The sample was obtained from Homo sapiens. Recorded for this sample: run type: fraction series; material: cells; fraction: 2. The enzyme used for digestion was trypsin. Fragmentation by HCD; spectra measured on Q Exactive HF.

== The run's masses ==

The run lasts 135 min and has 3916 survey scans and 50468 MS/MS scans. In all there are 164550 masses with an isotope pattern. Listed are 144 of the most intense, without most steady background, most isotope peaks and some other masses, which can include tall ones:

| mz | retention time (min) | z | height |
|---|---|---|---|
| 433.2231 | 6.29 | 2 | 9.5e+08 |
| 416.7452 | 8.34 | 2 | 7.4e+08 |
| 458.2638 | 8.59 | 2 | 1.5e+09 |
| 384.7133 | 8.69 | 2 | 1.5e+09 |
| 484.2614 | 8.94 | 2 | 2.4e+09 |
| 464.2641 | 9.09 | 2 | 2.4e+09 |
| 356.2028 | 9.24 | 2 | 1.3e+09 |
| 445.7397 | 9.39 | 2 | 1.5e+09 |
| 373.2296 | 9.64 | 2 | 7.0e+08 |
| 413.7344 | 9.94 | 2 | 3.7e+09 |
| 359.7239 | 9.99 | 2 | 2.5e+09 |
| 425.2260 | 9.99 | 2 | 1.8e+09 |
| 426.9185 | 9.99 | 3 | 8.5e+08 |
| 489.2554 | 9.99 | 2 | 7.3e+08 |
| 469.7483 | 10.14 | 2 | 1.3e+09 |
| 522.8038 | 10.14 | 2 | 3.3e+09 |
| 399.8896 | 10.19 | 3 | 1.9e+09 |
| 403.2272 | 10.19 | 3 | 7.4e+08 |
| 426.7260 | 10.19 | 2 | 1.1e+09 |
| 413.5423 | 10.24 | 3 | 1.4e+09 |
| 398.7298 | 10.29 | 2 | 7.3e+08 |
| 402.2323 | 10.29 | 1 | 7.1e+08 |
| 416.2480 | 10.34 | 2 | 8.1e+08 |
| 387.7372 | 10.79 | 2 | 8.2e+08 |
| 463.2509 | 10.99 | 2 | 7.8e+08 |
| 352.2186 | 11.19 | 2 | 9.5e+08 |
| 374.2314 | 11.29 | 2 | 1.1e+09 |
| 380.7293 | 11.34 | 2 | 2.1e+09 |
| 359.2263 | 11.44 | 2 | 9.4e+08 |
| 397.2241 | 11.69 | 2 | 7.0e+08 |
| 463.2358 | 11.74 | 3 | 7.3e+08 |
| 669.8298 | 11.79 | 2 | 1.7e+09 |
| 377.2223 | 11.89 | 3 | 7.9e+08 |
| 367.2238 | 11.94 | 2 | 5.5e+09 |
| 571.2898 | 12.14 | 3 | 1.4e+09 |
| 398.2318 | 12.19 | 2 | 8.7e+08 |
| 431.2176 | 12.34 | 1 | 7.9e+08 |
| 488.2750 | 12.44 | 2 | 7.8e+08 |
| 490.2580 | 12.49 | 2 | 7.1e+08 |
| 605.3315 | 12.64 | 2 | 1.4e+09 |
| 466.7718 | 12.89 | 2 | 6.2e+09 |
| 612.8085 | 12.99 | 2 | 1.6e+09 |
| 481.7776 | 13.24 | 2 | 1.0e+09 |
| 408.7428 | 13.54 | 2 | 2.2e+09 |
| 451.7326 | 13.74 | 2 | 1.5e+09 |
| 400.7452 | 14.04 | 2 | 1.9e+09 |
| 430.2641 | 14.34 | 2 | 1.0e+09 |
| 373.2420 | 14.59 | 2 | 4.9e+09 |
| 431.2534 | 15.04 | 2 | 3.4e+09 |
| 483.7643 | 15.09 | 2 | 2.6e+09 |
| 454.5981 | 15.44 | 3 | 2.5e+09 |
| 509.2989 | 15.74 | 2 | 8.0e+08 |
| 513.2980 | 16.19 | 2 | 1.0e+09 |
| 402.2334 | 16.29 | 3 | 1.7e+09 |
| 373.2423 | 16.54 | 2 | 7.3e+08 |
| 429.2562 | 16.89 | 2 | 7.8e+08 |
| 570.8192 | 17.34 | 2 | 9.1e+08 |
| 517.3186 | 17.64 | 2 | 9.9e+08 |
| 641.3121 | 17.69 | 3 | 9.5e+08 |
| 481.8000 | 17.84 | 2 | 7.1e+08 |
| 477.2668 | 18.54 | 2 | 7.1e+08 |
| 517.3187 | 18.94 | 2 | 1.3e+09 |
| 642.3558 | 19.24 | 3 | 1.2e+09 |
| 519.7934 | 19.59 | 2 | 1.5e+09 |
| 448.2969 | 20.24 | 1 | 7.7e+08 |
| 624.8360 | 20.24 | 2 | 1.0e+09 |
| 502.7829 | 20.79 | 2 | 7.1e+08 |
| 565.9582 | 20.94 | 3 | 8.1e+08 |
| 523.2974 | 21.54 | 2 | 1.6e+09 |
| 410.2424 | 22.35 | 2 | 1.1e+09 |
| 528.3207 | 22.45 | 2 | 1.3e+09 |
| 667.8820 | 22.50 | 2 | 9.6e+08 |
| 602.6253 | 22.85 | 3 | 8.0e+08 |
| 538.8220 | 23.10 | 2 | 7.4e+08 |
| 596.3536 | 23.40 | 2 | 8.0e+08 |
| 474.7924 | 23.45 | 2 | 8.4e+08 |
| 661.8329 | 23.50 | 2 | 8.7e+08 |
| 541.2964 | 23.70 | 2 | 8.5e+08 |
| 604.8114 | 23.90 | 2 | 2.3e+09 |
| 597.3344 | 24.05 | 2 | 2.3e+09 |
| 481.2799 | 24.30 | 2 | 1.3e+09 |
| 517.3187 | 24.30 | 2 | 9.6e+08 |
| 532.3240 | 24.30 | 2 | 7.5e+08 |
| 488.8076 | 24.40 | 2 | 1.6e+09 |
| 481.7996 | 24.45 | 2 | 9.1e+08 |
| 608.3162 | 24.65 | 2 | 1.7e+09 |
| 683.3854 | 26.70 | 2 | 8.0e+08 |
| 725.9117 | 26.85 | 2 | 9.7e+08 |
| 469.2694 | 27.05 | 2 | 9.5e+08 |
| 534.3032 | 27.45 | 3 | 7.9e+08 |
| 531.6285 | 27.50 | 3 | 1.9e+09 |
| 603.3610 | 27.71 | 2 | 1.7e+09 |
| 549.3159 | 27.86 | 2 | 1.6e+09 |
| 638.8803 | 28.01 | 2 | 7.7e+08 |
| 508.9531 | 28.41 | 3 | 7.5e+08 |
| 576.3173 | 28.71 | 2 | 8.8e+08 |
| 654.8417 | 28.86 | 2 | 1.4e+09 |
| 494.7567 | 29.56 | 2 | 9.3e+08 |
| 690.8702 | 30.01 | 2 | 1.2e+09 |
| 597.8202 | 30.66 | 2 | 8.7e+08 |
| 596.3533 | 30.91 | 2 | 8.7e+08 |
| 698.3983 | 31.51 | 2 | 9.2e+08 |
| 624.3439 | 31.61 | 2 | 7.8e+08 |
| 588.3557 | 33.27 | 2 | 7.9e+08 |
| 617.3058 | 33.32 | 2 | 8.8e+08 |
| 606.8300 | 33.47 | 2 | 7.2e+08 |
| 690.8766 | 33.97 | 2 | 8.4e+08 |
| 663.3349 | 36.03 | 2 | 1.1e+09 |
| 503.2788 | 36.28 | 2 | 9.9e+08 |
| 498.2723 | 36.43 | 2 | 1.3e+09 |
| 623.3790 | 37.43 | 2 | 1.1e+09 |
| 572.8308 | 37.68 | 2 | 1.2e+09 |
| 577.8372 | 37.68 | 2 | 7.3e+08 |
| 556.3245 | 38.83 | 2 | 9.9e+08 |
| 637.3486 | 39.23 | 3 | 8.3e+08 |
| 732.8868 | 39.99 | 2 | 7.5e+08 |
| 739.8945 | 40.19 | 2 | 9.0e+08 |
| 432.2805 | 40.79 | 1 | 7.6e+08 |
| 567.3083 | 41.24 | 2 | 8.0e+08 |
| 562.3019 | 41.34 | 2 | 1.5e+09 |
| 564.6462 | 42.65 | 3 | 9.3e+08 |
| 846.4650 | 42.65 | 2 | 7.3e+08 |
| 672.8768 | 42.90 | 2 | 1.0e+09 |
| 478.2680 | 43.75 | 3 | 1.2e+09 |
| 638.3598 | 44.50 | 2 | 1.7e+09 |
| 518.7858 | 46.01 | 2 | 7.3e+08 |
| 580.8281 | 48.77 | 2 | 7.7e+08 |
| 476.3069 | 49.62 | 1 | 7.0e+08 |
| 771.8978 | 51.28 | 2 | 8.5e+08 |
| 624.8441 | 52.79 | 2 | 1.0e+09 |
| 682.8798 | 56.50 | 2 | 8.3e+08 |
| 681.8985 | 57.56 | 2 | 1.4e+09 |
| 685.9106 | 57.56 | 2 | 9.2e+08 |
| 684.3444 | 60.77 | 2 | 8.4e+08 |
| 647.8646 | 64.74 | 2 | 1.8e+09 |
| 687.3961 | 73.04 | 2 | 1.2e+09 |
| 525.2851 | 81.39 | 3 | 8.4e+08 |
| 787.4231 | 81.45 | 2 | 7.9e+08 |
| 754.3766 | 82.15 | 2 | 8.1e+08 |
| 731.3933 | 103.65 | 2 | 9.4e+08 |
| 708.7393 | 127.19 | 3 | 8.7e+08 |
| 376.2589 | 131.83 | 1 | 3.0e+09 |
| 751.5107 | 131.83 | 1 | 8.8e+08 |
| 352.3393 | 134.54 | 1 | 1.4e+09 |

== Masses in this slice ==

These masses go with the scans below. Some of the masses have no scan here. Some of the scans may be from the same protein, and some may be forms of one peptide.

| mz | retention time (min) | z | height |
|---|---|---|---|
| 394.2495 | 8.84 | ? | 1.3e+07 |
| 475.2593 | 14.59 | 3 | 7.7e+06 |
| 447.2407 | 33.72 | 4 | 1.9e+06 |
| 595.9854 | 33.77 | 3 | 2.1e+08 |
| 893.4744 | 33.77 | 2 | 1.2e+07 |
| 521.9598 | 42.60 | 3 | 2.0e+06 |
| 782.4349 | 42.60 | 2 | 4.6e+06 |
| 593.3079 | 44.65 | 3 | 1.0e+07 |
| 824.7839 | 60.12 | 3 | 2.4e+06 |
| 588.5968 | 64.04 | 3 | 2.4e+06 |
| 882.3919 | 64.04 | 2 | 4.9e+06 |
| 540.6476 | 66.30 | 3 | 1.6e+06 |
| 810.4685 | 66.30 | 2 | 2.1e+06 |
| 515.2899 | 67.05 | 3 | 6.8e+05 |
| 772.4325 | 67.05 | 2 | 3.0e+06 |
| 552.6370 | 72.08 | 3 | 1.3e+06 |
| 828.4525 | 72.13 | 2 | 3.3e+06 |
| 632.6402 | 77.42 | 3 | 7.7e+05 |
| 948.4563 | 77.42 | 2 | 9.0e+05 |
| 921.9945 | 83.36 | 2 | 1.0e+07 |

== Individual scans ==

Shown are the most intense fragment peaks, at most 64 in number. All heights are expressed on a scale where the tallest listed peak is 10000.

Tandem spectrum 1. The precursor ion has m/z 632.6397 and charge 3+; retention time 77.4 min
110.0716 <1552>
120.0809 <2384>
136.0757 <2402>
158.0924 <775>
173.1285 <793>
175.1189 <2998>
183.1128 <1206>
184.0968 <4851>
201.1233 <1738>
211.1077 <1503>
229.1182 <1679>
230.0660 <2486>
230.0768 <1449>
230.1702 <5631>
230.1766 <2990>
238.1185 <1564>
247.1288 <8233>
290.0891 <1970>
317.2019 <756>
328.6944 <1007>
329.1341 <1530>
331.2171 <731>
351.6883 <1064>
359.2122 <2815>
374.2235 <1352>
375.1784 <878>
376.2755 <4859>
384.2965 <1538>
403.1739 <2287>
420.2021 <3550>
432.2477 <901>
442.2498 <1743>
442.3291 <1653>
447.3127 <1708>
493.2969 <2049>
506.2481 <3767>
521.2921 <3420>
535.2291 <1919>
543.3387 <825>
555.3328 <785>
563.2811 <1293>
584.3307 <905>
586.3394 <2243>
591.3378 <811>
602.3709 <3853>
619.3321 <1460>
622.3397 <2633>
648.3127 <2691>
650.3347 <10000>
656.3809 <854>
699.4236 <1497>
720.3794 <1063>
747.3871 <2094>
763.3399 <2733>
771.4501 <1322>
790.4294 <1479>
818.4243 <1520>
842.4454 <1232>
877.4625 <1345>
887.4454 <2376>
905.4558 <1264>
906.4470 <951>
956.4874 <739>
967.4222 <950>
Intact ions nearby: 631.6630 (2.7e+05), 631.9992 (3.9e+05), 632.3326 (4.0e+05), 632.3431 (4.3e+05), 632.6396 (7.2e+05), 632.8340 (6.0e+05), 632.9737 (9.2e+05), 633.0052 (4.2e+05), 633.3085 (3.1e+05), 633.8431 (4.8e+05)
Putative peptide: [TMT6plex]-EM[Oxidation]LTADNLDIDNMR 0.99
Source protein: Pseudouridylate synthase 7 homolog (PUS7, Q96PZ0)
Matched peaks:
110.0716 <1552> <?>
120.0809 <2384> <?>
136.0757 <2402> <?>
158.0924 <775> <y1-NH3>
173.1285 <793> <?>
175.1189 <2998> <y1>
183.1128 <1206> <?>
184.0968 <4851> <?>
201.1233 <1738> <?>
211.1077 <1503> <?>
229.1182 <1679> <?>
230.0660 <2486> <?>
230.0768 <1449> <?>
230.1702 <5631> <intact tag>
230.1766 <2990> <?>
238.1185 <1564> <?>
247.1288 <8233> <?>
290.0891 <1970> <?>
317.2019 <756> <?>
328.6944 <1007> <?>
329.1341 <1530> <?>
331.2171 <731> <a1>
351.6883 <1064> <?>
359.2122 <2815> <b1>
374.2235 <1352> <?>
375.1784 <878> <?>
376.2755 <4859> <?>
384.2965 <1538> <?>
403.1739 <2287> <y3-NH3>
420.2021 <3550> <y3>
432.2477 <901> <?>
442.2498 <1743> <b2-CH4SO>
442.3291 <1653> <?>
447.3127 <1708> <?>
493.2969 <2049> <?>
506.2481 <3767> <b2>
521.2921 <3420> <?>
535.2291 <1919> <y4>
543.3387 <825> <?>
555.3328 <785> <b3-CH4SO>
563.2811 <1293> <?>
584.3307 <905> <?>
586.3394 <2243> <?>
591.3378 <811> <a3>
602.3709 <3853> <?>
619.3321 <1460> <b3>
622.3397 <2633> <?>
648.3127 <2691> <y5>
650.3347 <10000> <?>
656.3809 <854> <b4-CH4SO>
699.4236 <1497> <?>
720.3794 <1063> <b4>
747.3871 <2094> <?>
763.3399 <2733> <y6>
771.4501 <1322> <?>
790.4294 <1479> <?>
818.4243 <1520> <?>
842.4454 <1232> <b6-CH4SO>
877.4625 <1345> <?>
887.4454 <2376> <?>
905.4558 <1264> <?>
906.4470 <951> <b6>
956.4874 <739> <b7-CH4SO>
967.4222 <950> <?>

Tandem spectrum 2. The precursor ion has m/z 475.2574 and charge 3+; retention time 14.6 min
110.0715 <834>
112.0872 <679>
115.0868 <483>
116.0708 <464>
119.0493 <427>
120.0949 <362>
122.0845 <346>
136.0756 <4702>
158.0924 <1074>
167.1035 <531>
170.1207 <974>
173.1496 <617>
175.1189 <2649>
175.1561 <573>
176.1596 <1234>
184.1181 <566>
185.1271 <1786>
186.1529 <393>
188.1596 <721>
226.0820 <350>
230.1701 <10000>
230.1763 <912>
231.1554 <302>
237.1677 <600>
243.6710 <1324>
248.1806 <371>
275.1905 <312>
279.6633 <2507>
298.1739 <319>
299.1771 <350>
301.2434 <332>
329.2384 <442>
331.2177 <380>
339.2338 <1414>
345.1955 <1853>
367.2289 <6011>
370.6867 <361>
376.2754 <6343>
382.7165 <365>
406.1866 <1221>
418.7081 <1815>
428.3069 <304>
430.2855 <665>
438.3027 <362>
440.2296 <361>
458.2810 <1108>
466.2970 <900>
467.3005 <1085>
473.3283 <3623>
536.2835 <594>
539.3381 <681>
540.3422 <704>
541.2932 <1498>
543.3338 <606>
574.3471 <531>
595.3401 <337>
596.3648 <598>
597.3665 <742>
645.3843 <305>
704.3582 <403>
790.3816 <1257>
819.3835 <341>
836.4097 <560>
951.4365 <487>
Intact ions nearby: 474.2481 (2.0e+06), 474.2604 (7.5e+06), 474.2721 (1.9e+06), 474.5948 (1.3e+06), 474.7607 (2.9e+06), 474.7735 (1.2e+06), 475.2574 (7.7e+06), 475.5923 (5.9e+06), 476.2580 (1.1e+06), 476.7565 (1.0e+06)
Putative peptide: [TMT6plex]-RGDYDDPK[TMT6plex] 0.95
Source protein: General transcription factor 3C polypeptide 1 (GTF3C1, Q12789)
Matched peaks:
110.0715 <834> <?>
112.0872 <679> <R-NH3 immonium>
115.0868 <483> <?>
116.0708 <464> <?>
119.0493 <427> <?>
120.0949 <362> <?>
122.0845 <346> <?>
136.0756 <4702> <Y immonium>
158.0924 <1074> <?>
167.1035 <531> <?>
170.1207 <974> <?>
173.1496 <617> <?>
175.1189 <2649> <?>
175.1561 <573> <?>
176.1596 <1234> <?>
184.1181 <566> <?>
185.1271 <1786> <?>
186.1529 <393> <?>
188.1596 <721> <?>
226.0820 <350> <?>
230.1701 <10000> <intact tag>
230.1763 <912> <?>
231.1554 <302> <?>
237.1677 <600> <y2^2>
243.6710 <1324> <?>
248.1806 <371> <?>
275.1905 <312> <?>
279.6633 <2507> <b3^2>
298.1739 <319> <?>
299.1771 <350> <?>
301.2434 <332> <?>
329.2384 <442> <?>
331.2177 <380> <?>
339.2338 <1414> <?>
345.1955 <1853> <?>
367.2289 <6011> <?>
370.6867 <361> <?>
376.2754 <6343> <y1>
382.7165 <365> <?>
406.1866 <1221> <?>
418.7081 <1815> <b5^2>
428.3069 <304> <?>
430.2855 <665> <?>
438.3027 <362> <?>
440.2296 <361> <?>
458.2810 <1108> <?>
466.2970 <900> <?>
467.3005 <1085> <?>
473.3283 <3623> <y2>
536.2835 <594> <?>
539.3381 <681> <?>
540.3422 <704> <?>
541.2932 <1498> <b3-NH3>
543.3338 <606> <?>
574.3471 <531> <?>
595.3401 <337> <?>
596.3648 <598> <?>
597.3665 <742> <?>
645.3843 <305> <?>
704.3582 <403> <b4-NH3>
790.3816 <1257> <?>
819.3835 <341> <b5-NH3>
836.4097 <560> <b5>
951.4365 <487> <b6>

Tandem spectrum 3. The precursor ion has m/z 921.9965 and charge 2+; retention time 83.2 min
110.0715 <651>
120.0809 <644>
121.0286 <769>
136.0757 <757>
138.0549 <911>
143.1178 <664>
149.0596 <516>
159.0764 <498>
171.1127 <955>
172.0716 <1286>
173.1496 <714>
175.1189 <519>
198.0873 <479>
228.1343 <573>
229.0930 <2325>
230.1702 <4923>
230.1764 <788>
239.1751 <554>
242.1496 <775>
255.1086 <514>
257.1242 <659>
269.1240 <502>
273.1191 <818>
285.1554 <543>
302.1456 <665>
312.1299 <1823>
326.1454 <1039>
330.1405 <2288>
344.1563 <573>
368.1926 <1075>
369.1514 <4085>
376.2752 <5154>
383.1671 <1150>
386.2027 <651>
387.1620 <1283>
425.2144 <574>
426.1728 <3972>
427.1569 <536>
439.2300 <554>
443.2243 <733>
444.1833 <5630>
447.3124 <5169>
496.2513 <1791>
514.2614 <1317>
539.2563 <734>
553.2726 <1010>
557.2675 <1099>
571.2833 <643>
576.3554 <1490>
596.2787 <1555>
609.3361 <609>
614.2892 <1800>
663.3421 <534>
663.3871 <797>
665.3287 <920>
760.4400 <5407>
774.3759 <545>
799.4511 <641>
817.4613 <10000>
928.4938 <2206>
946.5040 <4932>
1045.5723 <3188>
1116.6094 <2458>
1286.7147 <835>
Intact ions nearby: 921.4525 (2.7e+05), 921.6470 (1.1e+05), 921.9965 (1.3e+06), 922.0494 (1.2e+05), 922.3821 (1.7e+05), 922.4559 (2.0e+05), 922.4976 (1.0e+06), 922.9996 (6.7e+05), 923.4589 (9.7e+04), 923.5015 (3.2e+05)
Putative peptide: not identified

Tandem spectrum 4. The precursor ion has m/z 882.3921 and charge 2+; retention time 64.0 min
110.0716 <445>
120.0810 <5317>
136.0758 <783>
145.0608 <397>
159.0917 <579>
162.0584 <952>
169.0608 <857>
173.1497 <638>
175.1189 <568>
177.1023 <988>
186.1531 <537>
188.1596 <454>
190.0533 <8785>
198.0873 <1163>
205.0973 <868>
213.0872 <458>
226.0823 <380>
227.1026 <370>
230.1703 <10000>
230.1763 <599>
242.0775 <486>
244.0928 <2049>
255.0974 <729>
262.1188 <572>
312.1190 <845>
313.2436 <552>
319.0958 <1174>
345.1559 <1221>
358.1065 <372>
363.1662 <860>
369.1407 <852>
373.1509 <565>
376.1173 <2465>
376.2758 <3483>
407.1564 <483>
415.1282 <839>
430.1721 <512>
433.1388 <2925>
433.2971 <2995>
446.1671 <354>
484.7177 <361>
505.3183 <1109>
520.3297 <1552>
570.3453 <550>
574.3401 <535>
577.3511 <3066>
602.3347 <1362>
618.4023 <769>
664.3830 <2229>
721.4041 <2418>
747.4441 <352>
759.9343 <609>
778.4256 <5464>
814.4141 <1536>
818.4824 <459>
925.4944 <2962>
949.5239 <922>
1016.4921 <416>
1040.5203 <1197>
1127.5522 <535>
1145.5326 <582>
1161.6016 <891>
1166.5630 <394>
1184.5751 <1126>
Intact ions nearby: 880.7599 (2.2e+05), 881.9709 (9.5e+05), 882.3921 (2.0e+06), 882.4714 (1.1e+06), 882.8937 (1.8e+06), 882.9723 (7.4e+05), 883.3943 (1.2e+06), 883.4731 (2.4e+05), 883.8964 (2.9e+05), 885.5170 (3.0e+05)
Putative peptide: [Acetyl]-M[Oxidation]EGGFGSDFGGSGSGK[TMT6plex] 0.99
Source protein: Mitochondrial import inner membrane translocase subunit Tim13 (TIMM13, Q9Y5L4)
Matched peaks:
110.0716 <445> <?>
120.0810 <5317> <F immonium>
136.0758 <783> <?>
145.0608 <397> <int. GS>
159.0917 <579> <?>
162.0584 <952> <a1>
169.0608 <857> <?>
173.1497 <638> <?>
175.1189 <568> <?>
177.1023 <988> <int. GF-CO>
186.1531 <537> <?>
188.1596 <454> <?>
190.0533 <8785> <b1>
198.0873 <1163> <?>
205.0973 <868> <int. GF>
213.0872 <458> <?>
226.0823 <380> <int. EGG-H2O>
227.1026 <370> <?>
230.1703 <10000> <intact tag>
230.1763 <599> <?>
242.0775 <486> <?>
244.0928 <2049> <int. EGG>
255.0974 <729> <b2-CH4SO>
262.1188 <572> <int. GGF>
312.1190 <845> <b3-CH4SO>
313.2436 <552> <?>
319.0958 <1174> <b2>
345.1559 <1221> <?>
358.1065 <372> <b3-H2O>
363.1662 <860> <?>
369.1407 <852> <b4-CH4SO>
373.1509 <565> <?>
376.1173 <2465> <b3>
376.2758 <3483> <y1>
407.1564 <483> <int. FGSD>
415.1282 <839> <b4-H2O>
430.1721 <512> <?>
433.1388 <2925> <b4>
433.2971 <2995> <y2>
446.1671 <354> <?>
484.7177 <361> <?>
505.3183 <1109> <?>
520.3297 <1552> <y3>
570.3453 <550> <?>
574.3401 <535> <?>
577.3511 <3066> <y4>
602.3347 <1362> <?>
618.4023 <769> <?>
664.3830 <2229> <y5>
721.4041 <2418> <y6>
747.4441 <352> <?>
759.9343 <609> <?>
778.4256 <5464> <y7>
814.4141 <1536> <?>
818.4824 <459> <?>
925.4944 <2962> <y8>
949.5239 <922> <?>
1016.4921 <416> <?>
1040.5203 <1197> <y9>
1127.5522 <535> <y10>
1145.5326 <582> <?>
1161.6016 <891> <?>
1166.5630 <394> <y11-H2O>
1184.5751 <1126> <y11>

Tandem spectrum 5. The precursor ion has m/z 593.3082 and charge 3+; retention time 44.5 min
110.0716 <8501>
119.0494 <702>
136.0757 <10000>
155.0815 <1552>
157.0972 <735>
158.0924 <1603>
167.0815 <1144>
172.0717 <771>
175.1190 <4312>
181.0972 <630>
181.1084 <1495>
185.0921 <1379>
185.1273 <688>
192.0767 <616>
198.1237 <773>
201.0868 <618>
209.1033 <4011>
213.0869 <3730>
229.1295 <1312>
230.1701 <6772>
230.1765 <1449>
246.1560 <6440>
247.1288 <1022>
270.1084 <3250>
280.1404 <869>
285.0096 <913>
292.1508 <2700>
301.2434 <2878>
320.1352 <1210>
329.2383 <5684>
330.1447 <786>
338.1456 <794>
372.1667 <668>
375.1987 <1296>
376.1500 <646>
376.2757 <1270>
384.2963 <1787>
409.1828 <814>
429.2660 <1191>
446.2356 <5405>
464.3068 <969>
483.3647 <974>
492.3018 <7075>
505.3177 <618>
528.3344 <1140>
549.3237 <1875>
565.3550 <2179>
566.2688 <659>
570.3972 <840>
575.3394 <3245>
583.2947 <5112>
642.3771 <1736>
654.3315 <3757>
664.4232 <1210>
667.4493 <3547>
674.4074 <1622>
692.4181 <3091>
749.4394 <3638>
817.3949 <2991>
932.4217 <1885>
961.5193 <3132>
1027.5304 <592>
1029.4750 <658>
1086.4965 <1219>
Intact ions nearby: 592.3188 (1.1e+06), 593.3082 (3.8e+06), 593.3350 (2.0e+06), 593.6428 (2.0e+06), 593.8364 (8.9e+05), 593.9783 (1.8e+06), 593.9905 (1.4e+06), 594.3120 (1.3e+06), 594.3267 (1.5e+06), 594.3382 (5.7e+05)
Putative peptide: [TMT6plex]-VYTVGPDYAHAEAR 0.99
Source protein: Inositol hexakisphosphate and diphosphoinositol-pentakisphosphate kinase 2 (PPIP5K2, O43314) (or a close relative)
Matched peaks:
110.0716 <8501> <H immonium>
119.0494 <702> <?>
136.0757 <10000> <Y immonium>
155.0815 <1552> <int. GP>
157.0972 <735> <int. VG>
158.0924 <1603> <y1-NH3>
167.0815 <1144> <?>
172.0717 <771> <?>
175.1190 <4312> <y1>
181.0972 <630> <?>
181.1084 <1495> <int. AH-CO>
185.0921 <1379> <int. PD-CO>
185.1273 <688> <?>
192.0767 <616> <?>
198.1237 <773> <?>
201.0868 <618> <int. AE>
209.1033 <4011> <int. AH>
213.0869 <3730> <int. PD>
229.1295 <1312> <y2-NH3>
230.1701 <6772> <intact tag>
230.1765 <1449> <?>
246.1560 <6440> <y2>
247.1288 <1022> <?>
270.1084 <3250> <int. GPD>
280.1404 <869> <int. AHA>
285.0096 <913> <?>
292.1508 <2700> <y5^2>
301.2434 <2878> <a1>
320.1352 <1210> <int. HAE-H2O>
329.2383 <5684> <b1>
330.1447 <786> <?>
338.1456 <794> <int. HAE>
372.1667 <668> <int. YAH>
375.1987 <1296> <y3>
376.1500 <646> <int. PDY>
376.2757 <1270> <?>
384.2963 <1787> <?>
409.1828 <814> <int. AHAE>
429.2660 <1191> <?>
446.2356 <5405> <y4>
464.3068 <969> <a2>
483.3647 <974> <?>
492.3018 <7075> <b2>
505.3177 <618> <?>
528.3344 <1140> <?>
549.3237 <1875> <?>
565.3550 <2179> <a3>
566.2688 <659> <y5-NH3>
570.3972 <840> <?>
575.3394 <3245> <b3-H2O>
583.2947 <5112> <y5>
642.3771 <1736> <?>
654.3315 <3757> <y6>
664.4232 <1210> <a4>
667.4493 <3547> <?>
674.4074 <1622> <b4-H2O>
692.4181 <3091> <b4>
749.4394 <3638> <b5>
817.3949 <2991> <y7>
932.4217 <1885> <y8>
961.5193 <3132> <b7>
1027.5304 <592> <?>
1029.4750 <658> <y9>
1086.4965 <1219> <y10>

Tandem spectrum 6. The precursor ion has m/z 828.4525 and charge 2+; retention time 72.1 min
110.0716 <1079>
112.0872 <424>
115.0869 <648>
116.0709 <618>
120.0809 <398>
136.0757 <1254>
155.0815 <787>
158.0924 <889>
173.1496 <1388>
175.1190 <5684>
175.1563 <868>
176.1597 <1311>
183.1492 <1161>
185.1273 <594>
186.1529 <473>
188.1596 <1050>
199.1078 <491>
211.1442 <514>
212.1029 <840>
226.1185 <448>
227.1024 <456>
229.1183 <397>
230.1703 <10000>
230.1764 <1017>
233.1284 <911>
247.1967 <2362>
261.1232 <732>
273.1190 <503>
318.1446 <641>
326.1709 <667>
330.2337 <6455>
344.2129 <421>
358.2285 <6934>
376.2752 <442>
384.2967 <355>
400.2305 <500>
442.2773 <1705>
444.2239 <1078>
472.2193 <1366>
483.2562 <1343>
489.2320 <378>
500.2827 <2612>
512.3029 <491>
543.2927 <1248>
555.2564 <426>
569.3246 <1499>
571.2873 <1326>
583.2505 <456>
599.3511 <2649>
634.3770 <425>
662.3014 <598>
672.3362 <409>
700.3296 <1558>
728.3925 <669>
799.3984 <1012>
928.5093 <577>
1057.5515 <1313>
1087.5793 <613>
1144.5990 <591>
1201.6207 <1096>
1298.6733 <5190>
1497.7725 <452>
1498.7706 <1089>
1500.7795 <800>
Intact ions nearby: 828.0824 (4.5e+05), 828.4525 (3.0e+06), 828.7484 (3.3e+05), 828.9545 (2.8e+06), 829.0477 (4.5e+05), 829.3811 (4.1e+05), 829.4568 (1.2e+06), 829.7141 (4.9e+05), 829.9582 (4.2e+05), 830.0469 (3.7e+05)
Putative peptide: [TMT6plex]-QPGGPYVEVPLDR 0.99
Source protein: Cell cycle control protein 50B (TMEM30B, Q3MIR4)
Matched peaks:
110.0716 <1079> <?>
112.0872 <424> <R-NH3 immonium>
115.0869 <648> <?>
116.0709 <618> <?>
120.0809 <398> <?>
136.0757 <1254> <Y immonium>
155.0815 <787> <int. PG>
158.0924 <889> <y1-NH3>
173.1496 <1388> <?>
175.1190 <5684> <y1>
175.1563 <868> <?>
176.1597 <1311> <?>
183.1492 <1161> <int. PL-CO>
185.1273 <594> <?>
186.1529 <473> <?>
188.1596 <1050> <?>
199.1078 <491> <?>
211.1442 <514> <int. PL>
212.1029 <840> <int. PGG>
226.1185 <448> <?>
227.1024 <456> <?>
229.1183 <397> <int. VE>
230.1703 <10000> <intact tag>
230.1764 <1017> <?>
233.1284 <911> <int. PY-CO>
247.1967 <2362> <?>
261.1232 <732> <int. PY>
273.1190 <503> <y2-NH3>
318.1446 <641> <int. GPY>
326.1709 <667> <int. EVP>
330.2337 <6455> <a1>
344.2129 <421> <?>
358.2285 <6934> <b1>
376.2752 <442> <?>
384.2967 <355> <?>
400.2305 <500> <?>
442.2773 <1705> <?>
444.2239 <1078> <?>
472.2193 <1366> <int. PGGPY>
483.2562 <1343> <y4-NH3>
489.2320 <378> <int. PYVE>
500.2827 <2612> <y4>
512.3029 <491> <b3>
543.2927 <1248> <?>
555.2564 <426> <?>
569.3246 <1499> <b4>
571.2873 <1326> <int. PGGPYV>
583.2505 <456> <?>
599.3511 <2649> <y5>
634.3770 <425> <?>
662.3014 <598> <?>
672.3362 <409> <?>
700.3296 <1558> <?>
728.3925 <669> <y6>
799.3984 <1012> <?>
928.5093 <577> <b7>
1057.5515 <1313> <b8>
1087.5793 <613> <y9>
1144.5990 <591> <y10>
1201.6207 <1096> <y11>
1298.6733 <5190> <y12>
1497.7725 <452> <?>
1498.7706 <1089> <?>
1500.7795 <800> <?>

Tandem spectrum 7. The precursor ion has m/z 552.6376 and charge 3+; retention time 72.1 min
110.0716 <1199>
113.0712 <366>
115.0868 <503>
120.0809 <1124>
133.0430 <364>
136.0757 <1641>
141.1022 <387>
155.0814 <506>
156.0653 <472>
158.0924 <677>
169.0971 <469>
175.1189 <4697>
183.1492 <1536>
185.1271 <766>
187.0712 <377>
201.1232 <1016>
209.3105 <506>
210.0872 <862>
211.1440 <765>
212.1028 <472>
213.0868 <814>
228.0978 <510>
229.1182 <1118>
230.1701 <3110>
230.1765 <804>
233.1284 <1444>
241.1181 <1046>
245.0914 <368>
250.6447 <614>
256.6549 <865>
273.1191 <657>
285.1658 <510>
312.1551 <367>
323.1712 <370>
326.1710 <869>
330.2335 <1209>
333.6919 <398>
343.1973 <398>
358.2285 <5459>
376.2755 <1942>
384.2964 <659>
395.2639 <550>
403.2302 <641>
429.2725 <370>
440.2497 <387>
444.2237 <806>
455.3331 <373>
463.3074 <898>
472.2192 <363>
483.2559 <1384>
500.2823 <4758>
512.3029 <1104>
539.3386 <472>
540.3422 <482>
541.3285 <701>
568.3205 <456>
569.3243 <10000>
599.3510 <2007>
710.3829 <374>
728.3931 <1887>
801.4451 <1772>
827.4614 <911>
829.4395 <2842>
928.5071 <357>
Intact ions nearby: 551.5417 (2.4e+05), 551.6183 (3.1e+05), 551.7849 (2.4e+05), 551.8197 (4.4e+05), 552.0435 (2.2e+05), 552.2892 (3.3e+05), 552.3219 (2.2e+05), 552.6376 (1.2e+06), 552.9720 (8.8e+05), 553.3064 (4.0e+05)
The same neutral mass as scan 6, in a different charge state and at about the same time. The peaks in common include scan 6's b1, b3, b4, b7, y1, y4, y5 and y6.
Putative peptide: [TMT6plex]-QPGGPYVEVPLDR 0.99
Source protein: Cell cycle control protein 50B (TMEM30B, Q3MIR4)
Matched peaks:
110.0716 <1199> <?>
113.0712 <366> <?>
115.0868 <503> <?>
120.0809 <1124> <?>
133.0430 <364> <?>
136.0757 <1641> <Y immonium>
141.1022 <387> <?>
155.0814 <506> <int. PG>
156.0653 <472> <?>
158.0924 <677> <y1-NH3>
169.0971 <469> <?>
175.1189 <4697> <y1>
183.1492 <1536> <int. PL-CO>
185.1271 <766> <?>
187.0712 <377> <?>
201.1232 <1016> <int. VE-CO>
209.3105 <506> <?>
210.0872 <862> <?>
211.1440 <765> <int. PL>
212.1028 <472> <int. PGG>
213.0868 <814> <?>
228.0978 <510> <?>
229.1182 <1118> <int. VE>
230.1701 <3110> <intact tag>
230.1765 <804> <?>
233.1284 <1444> <?>
241.1181 <1046> <?>
245.0914 <368> <?>
250.6447 <614> <y4^2>
256.6549 <865> <?>
273.1191 <657> <y2-NH3>
285.1658 <510> <?>
312.1551 <367> <?>
323.1712 <370> <?>
326.1710 <869> <int. EVP>
330.2335 <1209> <a1>
333.6919 <398> <?>
343.1973 <398> <?>
358.2285 <5459> <b1>
376.2755 <1942> <?>
384.2964 <659> <?>
395.2639 <550> <?>
403.2302 <641> <y3>
429.2725 <370> <?>
440.2497 <387> <?>
444.2237 <806> <?>
455.3331 <373> <?>
463.3074 <898> <?>
472.2192 <363> <int. PGGPY>
483.2559 <1384> <y4-NH3>
500.2823 <4758> <y4>
512.3029 <1104> <b3>
539.3386 <472> <?>
540.3422 <482> <?>
541.3285 <701> <a4>
568.3205 <456> <?>
569.3243 <10000> <b4>
599.3510 <2007> <y5>
710.3829 <374> <y6-H2O>
728.3931 <1887> <y6>
801.4451 <1772> <a6>
827.4614 <911> <y7>
829.4395 <2842> <b6>
928.5071 <357> <b7>

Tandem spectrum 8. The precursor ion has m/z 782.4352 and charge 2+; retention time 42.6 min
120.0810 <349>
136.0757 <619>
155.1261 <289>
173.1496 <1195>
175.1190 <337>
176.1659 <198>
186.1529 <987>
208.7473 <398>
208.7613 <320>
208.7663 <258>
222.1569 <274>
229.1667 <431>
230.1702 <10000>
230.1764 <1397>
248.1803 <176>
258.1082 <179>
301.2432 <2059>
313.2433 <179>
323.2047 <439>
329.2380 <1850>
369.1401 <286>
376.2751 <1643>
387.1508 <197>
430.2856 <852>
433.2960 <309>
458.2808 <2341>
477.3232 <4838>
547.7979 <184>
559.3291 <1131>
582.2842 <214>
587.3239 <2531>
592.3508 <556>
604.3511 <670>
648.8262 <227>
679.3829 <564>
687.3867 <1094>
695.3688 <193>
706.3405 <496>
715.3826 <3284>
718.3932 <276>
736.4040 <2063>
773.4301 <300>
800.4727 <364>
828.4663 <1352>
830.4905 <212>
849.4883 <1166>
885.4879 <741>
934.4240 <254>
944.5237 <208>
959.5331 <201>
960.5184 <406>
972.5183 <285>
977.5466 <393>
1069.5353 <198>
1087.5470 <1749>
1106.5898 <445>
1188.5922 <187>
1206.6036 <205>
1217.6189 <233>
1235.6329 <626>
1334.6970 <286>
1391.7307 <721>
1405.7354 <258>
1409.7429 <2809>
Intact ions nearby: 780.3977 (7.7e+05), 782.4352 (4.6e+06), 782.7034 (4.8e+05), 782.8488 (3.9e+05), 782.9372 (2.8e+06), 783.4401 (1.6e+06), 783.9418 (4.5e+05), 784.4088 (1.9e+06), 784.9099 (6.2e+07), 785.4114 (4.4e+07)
Putative peptide: [TMT6plex]-VEEQLGSDTK[TMT6plex] 0.99
Source protein: Isoform 4 of Inhibitor of nuclear factor kappa-B kinase-interacting protein (IKBIP, Q70UQ0-4)
Matched peaks:
120.0810 <349> <?>
136.0757 <619> <?>
155.1261 <289> <?>
173.1496 <1195> <?>
175.1190 <337> <?>
176.1659 <198> <?>
186.1529 <987> <?>
208.7473 <398> <?>
208.7613 <320> <?>
208.7663 <258> <?>
222.1569 <274> <?>
229.1667 <431> <?>
230.1702 <10000> <intact tag>
230.1764 <1397> <?>
248.1803 <176> <?>
258.1082 <179> <int. EQ>
301.2432 <2059> <a1>
313.2433 <179> <?>
323.2047 <439> <?>
329.2380 <1850> <b1>
369.1401 <286> <int. EEQ-H2O>
376.2751 <1643> <y1>
387.1508 <197> <int. EEQ>
430.2856 <852> <a2>
433.2960 <309> <?>
458.2808 <2341> <b2>
477.3232 <4838> <y2>
547.7979 <184> <?>
559.3291 <1131> <a3>
582.2842 <214> <?>
587.3239 <2531> <b3>
592.3508 <556> <y3>
604.3511 <670> <?>
648.8262 <227> <?>
679.3829 <564> <y4>
687.3867 <1094> <a4>
695.3688 <193> <?>
706.3405 <496> <?>
715.3826 <3284> <b4>
718.3932 <276> <y5-H2O>
736.4040 <2063> <y5>
773.4301 <300> <precursor-H2O^2>
800.4727 <364> <a5>
828.4663 <1352> <b5>
830.4905 <212> <?>
849.4883 <1166> <y6>
885.4879 <741> <b6>
934.4240 <254> <?>
944.5237 <208> <a7>
959.5331 <201> <y7-H2O>
960.5184 <406> <y7-NH3>
972.5183 <285> <b7>
977.5466 <393> <y7>
1069.5353 <198> <b8-H2O>
1087.5470 <1749> <b8>
1106.5898 <445> <y8>
1188.5922 <187> <b9>
1206.6036 <205> <?>
1217.6189 <233> <y9-H2O>
1235.6329 <626> <y9>
1334.6970 <286> <?>
1391.7307 <721> <?>
1405.7354 <258> <?>
1409.7429 <2809> <?>

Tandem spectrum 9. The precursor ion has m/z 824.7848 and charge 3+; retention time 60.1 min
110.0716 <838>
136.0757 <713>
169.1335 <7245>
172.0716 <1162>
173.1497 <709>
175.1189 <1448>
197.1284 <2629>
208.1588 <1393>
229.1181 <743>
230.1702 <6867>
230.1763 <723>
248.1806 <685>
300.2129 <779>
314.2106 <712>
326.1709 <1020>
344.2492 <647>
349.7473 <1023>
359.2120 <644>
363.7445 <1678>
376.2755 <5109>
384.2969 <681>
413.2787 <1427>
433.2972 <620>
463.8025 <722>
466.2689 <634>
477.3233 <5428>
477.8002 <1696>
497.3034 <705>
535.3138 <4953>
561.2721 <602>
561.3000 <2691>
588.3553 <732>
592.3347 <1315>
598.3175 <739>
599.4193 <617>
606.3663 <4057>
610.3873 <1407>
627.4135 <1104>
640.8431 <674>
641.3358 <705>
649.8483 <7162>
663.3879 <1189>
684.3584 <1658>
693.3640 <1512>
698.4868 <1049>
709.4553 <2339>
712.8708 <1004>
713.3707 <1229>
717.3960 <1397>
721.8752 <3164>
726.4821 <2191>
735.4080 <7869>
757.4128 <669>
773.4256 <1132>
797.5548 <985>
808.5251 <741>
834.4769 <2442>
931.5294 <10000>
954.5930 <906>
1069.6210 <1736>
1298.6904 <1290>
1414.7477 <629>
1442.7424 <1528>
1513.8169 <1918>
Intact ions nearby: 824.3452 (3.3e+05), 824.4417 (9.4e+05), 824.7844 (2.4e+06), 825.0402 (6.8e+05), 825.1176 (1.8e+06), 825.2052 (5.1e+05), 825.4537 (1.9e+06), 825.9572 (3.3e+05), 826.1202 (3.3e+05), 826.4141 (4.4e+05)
Putative peptide: [TMT6plex]-RGALVVEDNDSGVPVEETK[TMT6plex] 0.99
Source protein: Pseudouridylate synthase 7 homolog (PUS7, Q96PZ0)
Matched peaks:
110.0716 <838> <?>
136.0757 <713> <?>
169.1335 <7245> <int. VP-CO>
172.0716 <1162> <?>
173.1497 <709> <?>
175.1189 <1448> <?>
197.1284 <2629> <int. VP>
208.1588 <1393> <?>
229.1181 <743> <int. VE>
230.1702 <6867> <intact tag>
230.1763 <723> <?>
248.1806 <685> <?>
300.2129 <779> <?>
314.2106 <712> <b4^2>
326.1709 <1020> <int. PVE>
344.2492 <647> <?>
349.7473 <1023> <?>
359.2120 <644> <?>
363.7445 <1678> <b5^2>
376.2755 <5109> <y1>
384.2969 <681> <?>
413.2787 <1427> <b6^2>
433.2972 <620> <?>
463.8025 <722> <?>
466.2689 <634> <y6^2>
477.3233 <5428> <y2>
477.8002 <1696> <b7^2>
497.3034 <705> <b3-NH3>
535.3138 <4953> <b8^2>
561.2721 <602> <?>
561.3000 <2691> <?>
588.3553 <732> <y3-H2O>
592.3347 <1315> <b9^2>
598.3175 <739> <?>
599.4193 <617> <a4>
606.3663 <4057> <y3>
610.3873 <1407> <b4-NH3>
627.4135 <1104> <b4>
640.8431 <674> <b10-H2O^2>
641.3358 <705> <b10-NH3^2>
649.8483 <7162> <b10^2>
663.3879 <1189> <?>
684.3584 <1658> <b11-H2O^2>
693.3640 <1512> <b11^2>
698.4868 <1049> <a5>
709.4553 <2339> <b5-NH3>
712.8708 <1004> <b12-H2O^2>
713.3707 <1229> <b12-H2O^2 M+1>
717.3960 <1397> <y4-H2O>
721.8752 <3164> <b12^2>
726.4821 <2191> <b5>
735.4080 <7869> <y4>
757.4128 <669> <?>
773.4256 <1132> <?>
797.5548 <985> <?>
808.5251 <741> <b6-NH3>
834.4769 <2442> <y5>
931.5294 <10000> <y6>
954.5930 <906> <b7>
1069.6210 <1736> <b8>
1298.6904 <1290> <b10>
1414.7477 <629> <a12>
1442.7424 <1528> <b12>
1513.8169 <1918> <?>

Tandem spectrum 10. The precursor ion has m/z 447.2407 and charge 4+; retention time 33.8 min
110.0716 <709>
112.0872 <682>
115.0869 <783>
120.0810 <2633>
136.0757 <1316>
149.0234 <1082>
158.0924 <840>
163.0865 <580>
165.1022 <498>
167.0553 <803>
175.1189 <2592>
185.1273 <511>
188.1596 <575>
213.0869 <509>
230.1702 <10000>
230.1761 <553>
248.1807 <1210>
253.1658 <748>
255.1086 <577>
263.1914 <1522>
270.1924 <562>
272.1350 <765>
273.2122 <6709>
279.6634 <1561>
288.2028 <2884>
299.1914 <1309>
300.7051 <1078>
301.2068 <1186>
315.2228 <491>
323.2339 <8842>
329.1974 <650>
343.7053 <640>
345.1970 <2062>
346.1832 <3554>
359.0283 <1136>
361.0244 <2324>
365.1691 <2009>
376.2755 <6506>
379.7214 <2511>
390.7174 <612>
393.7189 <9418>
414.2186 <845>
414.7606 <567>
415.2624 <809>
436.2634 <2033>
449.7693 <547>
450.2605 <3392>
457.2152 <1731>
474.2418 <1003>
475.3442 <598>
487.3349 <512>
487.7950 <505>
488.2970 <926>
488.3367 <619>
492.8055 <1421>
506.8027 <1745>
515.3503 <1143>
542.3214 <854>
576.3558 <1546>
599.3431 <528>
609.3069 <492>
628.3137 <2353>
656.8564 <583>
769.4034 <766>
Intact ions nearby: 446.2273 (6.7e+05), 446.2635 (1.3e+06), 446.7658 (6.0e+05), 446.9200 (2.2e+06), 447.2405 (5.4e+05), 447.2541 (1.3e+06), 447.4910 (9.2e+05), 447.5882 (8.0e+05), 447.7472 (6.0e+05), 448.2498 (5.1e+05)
Putative peptide: [TMT6plex]-N[Deamidated]GRVEIIANDQGNR 0.99
Source protein: Endoplasmic reticulum chaperone BiP (HSPA5, P11021)
Matched peaks:
110.0716 <709> <?>
112.0872 <682> <R-NH3 immonium>
115.0869 <783> <?>
120.0810 <2633> <?>
136.0757 <1316> <?>
149.0234 <1082> <?>
158.0924 <840> <y1-NH3>
163.0865 <580> <?>
165.1022 <498> <?>
167.0553 <803> <?>
175.1189 <2592> <y1>
185.1273 <511> <?>
188.1596 <575> <?>
213.0869 <509> <?>
230.1702 <10000> <intact tag>
230.1761 <553> <?>
248.1807 <1210> <?>
253.1658 <748> <?>
255.1086 <577> <?>
263.1914 <1522> <?>
270.1924 <562> <?>
272.1350 <765> <y2-NH3>
273.2122 <6709> <?>
279.6634 <1561> <b3^2>
288.2028 <2884> <?>
299.1914 <1309> <?>
300.7051 <1078> <?>
301.2068 <1186> <?>
315.2228 <491> <?>
323.2339 <8842> <?>
329.1974 <650> <b4^2>
343.7053 <640> <?>
345.1970 <2062> <b1>
346.1832 <3554> <y3>
359.0283 <1136> <?>
361.0244 <2324> <?>
365.1691 <2009> <?>
376.2755 <6506> <?>
379.7214 <2511> <?>
390.7174 <612> <?>
393.7189 <9418> <b5^2>
414.2186 <845> <?>
414.7606 <567> <?>
415.2624 <809> <?>
436.2634 <2033> <?>
449.7693 <547> <?>
450.2605 <3392> <b6^2>
457.2152 <1731> <y4-NH3>
474.2418 <1003> <y4>
475.3442 <598> <?>
487.3349 <512> <?>
487.7950 <505> <?>
488.2970 <926> <?>
488.3367 <619> <?>
492.8055 <1421> <?>
506.8027 <1745> <b7^2>
515.3503 <1143> <?>
542.3214 <854> <b8^2>
576.3558 <1546> <?>
599.3431 <528> <b9^2>
609.3069 <492> <?>
628.3137 <2353> <?>
656.8564 <583> <b10^2>
769.4034 <766> <b5-NH3>

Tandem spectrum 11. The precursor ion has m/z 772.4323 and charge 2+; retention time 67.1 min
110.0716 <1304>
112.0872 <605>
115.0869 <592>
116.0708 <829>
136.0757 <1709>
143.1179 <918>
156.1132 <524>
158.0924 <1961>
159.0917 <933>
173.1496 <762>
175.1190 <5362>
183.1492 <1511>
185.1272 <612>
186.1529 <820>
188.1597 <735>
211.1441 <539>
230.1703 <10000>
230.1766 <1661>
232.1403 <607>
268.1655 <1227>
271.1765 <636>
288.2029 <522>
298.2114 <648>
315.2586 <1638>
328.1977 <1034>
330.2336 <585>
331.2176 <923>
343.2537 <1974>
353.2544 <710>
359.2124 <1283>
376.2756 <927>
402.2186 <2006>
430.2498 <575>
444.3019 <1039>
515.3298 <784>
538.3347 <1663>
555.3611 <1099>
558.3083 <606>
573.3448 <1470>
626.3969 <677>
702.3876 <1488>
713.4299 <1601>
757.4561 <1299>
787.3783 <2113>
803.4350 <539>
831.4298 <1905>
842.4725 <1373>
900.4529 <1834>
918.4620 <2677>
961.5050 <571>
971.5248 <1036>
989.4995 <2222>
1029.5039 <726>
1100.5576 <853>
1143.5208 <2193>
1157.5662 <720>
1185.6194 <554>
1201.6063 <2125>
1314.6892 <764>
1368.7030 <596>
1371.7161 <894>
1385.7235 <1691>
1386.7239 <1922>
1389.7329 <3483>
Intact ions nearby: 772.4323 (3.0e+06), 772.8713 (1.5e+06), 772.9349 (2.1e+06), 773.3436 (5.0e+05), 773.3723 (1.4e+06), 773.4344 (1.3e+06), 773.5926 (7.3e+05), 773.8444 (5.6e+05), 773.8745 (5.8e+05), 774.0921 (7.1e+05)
Putative peptide: [TMT6plex]-LTEEESAPIGIR 0.99
Source protein: Immunoglobulin superfamily member 3 (IGSF3, O75054)
Matched peaks:
110.0716 <1304> <?>
112.0872 <605> <R-NH3 immonium>
115.0869 <592> <?>
116.0708 <829> <?>
136.0757 <1709> <?>
143.1179 <918> <?>
156.1132 <524> <?>
158.0924 <1961> <y1-NH3>
159.0917 <933> <?>
173.1496 <762> <?>
175.1190 <5362> <y1>
183.1492 <1511> <int. PI-CO>
185.1272 <612> <?>
186.1529 <820> <?>
188.1597 <735> <?>
211.1441 <539> <int. PI>
230.1703 <10000> <intact tag>
230.1766 <1661> <?>
232.1403 <607> <?>
268.1655 <1227> <int. PIG>
271.1765 <636> <y2-NH3>
288.2029 <522> <y2>
298.2114 <648> <?>
315.2586 <1638> <a1>
328.1977 <1034> <y3-NH3>
330.2336 <585> <?>
331.2176 <923> <?>
343.2537 <1974> <b1>
353.2544 <710> <?>
359.2124 <1283> <?>
376.2756 <927> <?>
402.2186 <2006> <?>
430.2498 <575> <?>
444.3019 <1039> <b2>
515.3298 <784> <?>
538.3347 <1663> <y5-NH3>
555.3611 <1099> <y5>
558.3083 <606> <?>
573.3448 <1470> <b3>
626.3969 <677> <y6>
702.3876 <1488> <b4>
713.4299 <1601> <y7>
757.4561 <1299> <?>
787.3783 <2113> <?>
803.4350 <539> <a5>
831.4298 <1905> <b5>
842.4725 <1373> <y8>
900.4529 <1834> <b6-H2O>
918.4620 <2677> <b6>
961.5050 <571> <a7>
971.5248 <1036> <y9>
989.4995 <2222> <b7>
1029.5039 <726> <?>
1100.5576 <853> <y10>
1143.5208 <2193> <?>
1157.5662 <720> <?>
1185.6194 <554> <?>
1201.6063 <2125> <y11>
1314.6892 <764> <?>
1368.7030 <596> <?>
1371.7161 <894> <?>
1385.7235 <1691> <?>
1386.7239 <1922> <?>
1389.7329 <3483> <?>

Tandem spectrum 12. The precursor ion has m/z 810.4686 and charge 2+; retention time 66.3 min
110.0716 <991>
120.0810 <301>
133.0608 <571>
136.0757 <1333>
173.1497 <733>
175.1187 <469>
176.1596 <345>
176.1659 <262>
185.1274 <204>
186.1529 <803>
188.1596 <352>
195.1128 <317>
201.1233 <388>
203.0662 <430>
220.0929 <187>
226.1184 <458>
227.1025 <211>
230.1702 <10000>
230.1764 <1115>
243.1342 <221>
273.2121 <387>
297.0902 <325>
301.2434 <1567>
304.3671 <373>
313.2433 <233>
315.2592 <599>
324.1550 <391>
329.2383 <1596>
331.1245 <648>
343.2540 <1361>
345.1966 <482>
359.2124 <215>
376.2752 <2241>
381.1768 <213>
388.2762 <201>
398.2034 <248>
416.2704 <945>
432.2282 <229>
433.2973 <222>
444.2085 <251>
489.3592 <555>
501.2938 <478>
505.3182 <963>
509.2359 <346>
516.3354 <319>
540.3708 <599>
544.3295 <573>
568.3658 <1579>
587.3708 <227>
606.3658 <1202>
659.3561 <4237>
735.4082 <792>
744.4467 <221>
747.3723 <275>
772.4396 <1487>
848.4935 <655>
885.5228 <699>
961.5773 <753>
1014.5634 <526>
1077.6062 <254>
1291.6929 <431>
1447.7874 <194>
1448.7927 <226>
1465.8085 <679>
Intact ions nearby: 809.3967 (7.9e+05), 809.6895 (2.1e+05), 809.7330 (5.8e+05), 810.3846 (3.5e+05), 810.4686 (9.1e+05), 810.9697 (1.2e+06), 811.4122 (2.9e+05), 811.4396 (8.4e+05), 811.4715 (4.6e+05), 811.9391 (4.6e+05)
Putative peptide: [TMT6plex]-VSQDLIETEK[TMT6plex] 0.99
Source protein: Isoform 4 of Inhibitor of nuclear factor kappa-B kinase-interacting protein (IKBIP, Q70UQ0-4)
Matched peaks:
110.0716 <991> <?>
120.0810 <301> <?>
133.0608 <571> <?>
136.0757 <1333> <?>
173.1497 <733> <?>
175.1187 <469> <?>
176.1596 <345> <?>
176.1659 <262> <?>
185.1274 <204> <?>
186.1529 <803> <?>
188.1596 <352> <?>
195.1128 <317> <?>
201.1233 <388> <?>
203.0662 <430> <?>
220.0929 <187> <?>
226.1184 <458> <?>
227.1025 <211> <?>
230.1702 <10000> <intact tag>
230.1764 <1115> <?>
243.1342 <221> <?>
273.2121 <387> <?>
297.0902 <325> <?>
301.2434 <1567> <a1>
304.3671 <373> <?>
313.2433 <233> <?>
315.2592 <599> <?>
324.1550 <391> <?>
329.2383 <1596> <b1>
331.1245 <648> <int. SQD>
343.2540 <1361> <?>
345.1966 <482> <?>
359.2124 <215> <?>
376.2752 <2241> <y1>
381.1768 <213> <?>
388.2762 <201> <a2>
398.2034 <248> <?>
416.2704 <945> <b2>
432.2282 <229> <?>
433.2973 <222> <?>
444.2085 <251> <int. SQDL>
489.3592 <555> <?>
501.2938 <478> <?>
505.3182 <963> <y2>
509.2359 <346> <?>
516.3354 <319> <a3>
540.3708 <599> <?>
544.3295 <573> <b3>
568.3658 <1579> <?>
587.3708 <227> <?>
606.3658 <1202> <y3>
659.3561 <4237> <b4>
735.4082 <792> <y4>
744.4467 <221> <a5>
747.3723 <275> <?>
772.4396 <1487> <b5>
848.4935 <655> <y5>
885.5228 <699> <b6>
961.5773 <753> <y6>
1014.5634 <526> <b7>
1077.6062 <254> <?>
1291.6929 <431> <y9>
1447.7874 <194> <?>
1448.7927 <226> <?>
1465.8085 <679> <?>

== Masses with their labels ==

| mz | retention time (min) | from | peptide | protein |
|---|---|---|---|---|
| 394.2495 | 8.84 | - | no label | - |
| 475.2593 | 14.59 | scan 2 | [TMT6plex]-RGDYDDPK[TMT6plex] | GTF3C1 |
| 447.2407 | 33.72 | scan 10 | [TMT6plex]-N[Deamidated]GRVEIIANDQGNR | HSPA5 |
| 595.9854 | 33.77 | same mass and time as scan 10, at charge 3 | [TMT6plex]-N[Deamidated]GRVEIIANDQGNR | HSPA5 |
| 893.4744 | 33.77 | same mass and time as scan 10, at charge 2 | [TMT6plex]-N[Deamidated]GRVEIIANDQGNR | HSPA5 |
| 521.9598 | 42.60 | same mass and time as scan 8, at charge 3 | [TMT6plex]-VEEQLGSDTK[TMT6plex] | IKBIP |
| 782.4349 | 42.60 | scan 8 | [TMT6plex]-VEEQLGSDTK[TMT6plex] | IKBIP |
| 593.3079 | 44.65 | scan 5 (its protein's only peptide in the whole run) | [TMT6plex]-VYTVGPDYAHAEAR | PPIP5K2 (or a close relative) (rests on one peptide) |
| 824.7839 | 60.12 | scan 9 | [TMT6plex]-RGALVVEDNDSGVPVEETK[TMT6plex] | PUS7 |
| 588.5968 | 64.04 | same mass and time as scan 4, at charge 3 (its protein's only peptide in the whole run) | [Acetyl]-M[Oxidation]EGGFGSDFGGSGSGK[TMT6plex] | TIMM13 (rests on one peptide) |
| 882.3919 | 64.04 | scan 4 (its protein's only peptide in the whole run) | [Acetyl]-M[Oxidation]EGGFGSDFGGSGSGK[TMT6plex] | TIMM13 (rests on one peptide) |
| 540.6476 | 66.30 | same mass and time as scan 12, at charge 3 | [TMT6plex]-VSQDLIETEK[TMT6plex] | IKBIP |
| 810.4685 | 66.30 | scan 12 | [TMT6plex]-VSQDLIETEK[TMT6plex] | IKBIP |
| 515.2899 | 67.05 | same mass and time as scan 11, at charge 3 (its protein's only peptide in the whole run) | [TMT6plex]-LTEEESAPIGIR | IGSF3 (rests on one peptide) |
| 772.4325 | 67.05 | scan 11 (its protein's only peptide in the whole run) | [TMT6plex]-LTEEESAPIGIR | IGSF3 (rests on one peptide) |
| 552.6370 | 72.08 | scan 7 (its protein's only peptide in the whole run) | [TMT6plex]-QPGGPYVEVPLDR | TMEM30B (rests on one peptide) |
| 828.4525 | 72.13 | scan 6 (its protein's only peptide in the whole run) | [TMT6plex]-QPGGPYVEVPLDR | TMEM30B (rests on one peptide) |
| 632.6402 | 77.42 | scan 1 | [TMT6plex]-EM[Oxidation]LTADNLDIDNMR | PUS7 |
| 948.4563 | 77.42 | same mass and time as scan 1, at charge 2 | [TMT6plex]-EM[Oxidation]LTADNLDIDNMR | PUS7 |
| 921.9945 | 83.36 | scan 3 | no label | - |

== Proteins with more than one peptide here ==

- Scans 1 and 9: 2 peptides of Pseudouridylate synthase 7 homolog (PUS7, Q96PZ0). These scans cover residues 13-31 and 549-562 of its 661 residues.
- Scans 8 and 12: 2 peptides of Isoform 4 of Inhibitor of nuclear factor kappa-B kinase-interacting protein (IKBIP, Q70UQ0-4). These scans cover residues 227-236 and 286-295 of its 377 residues.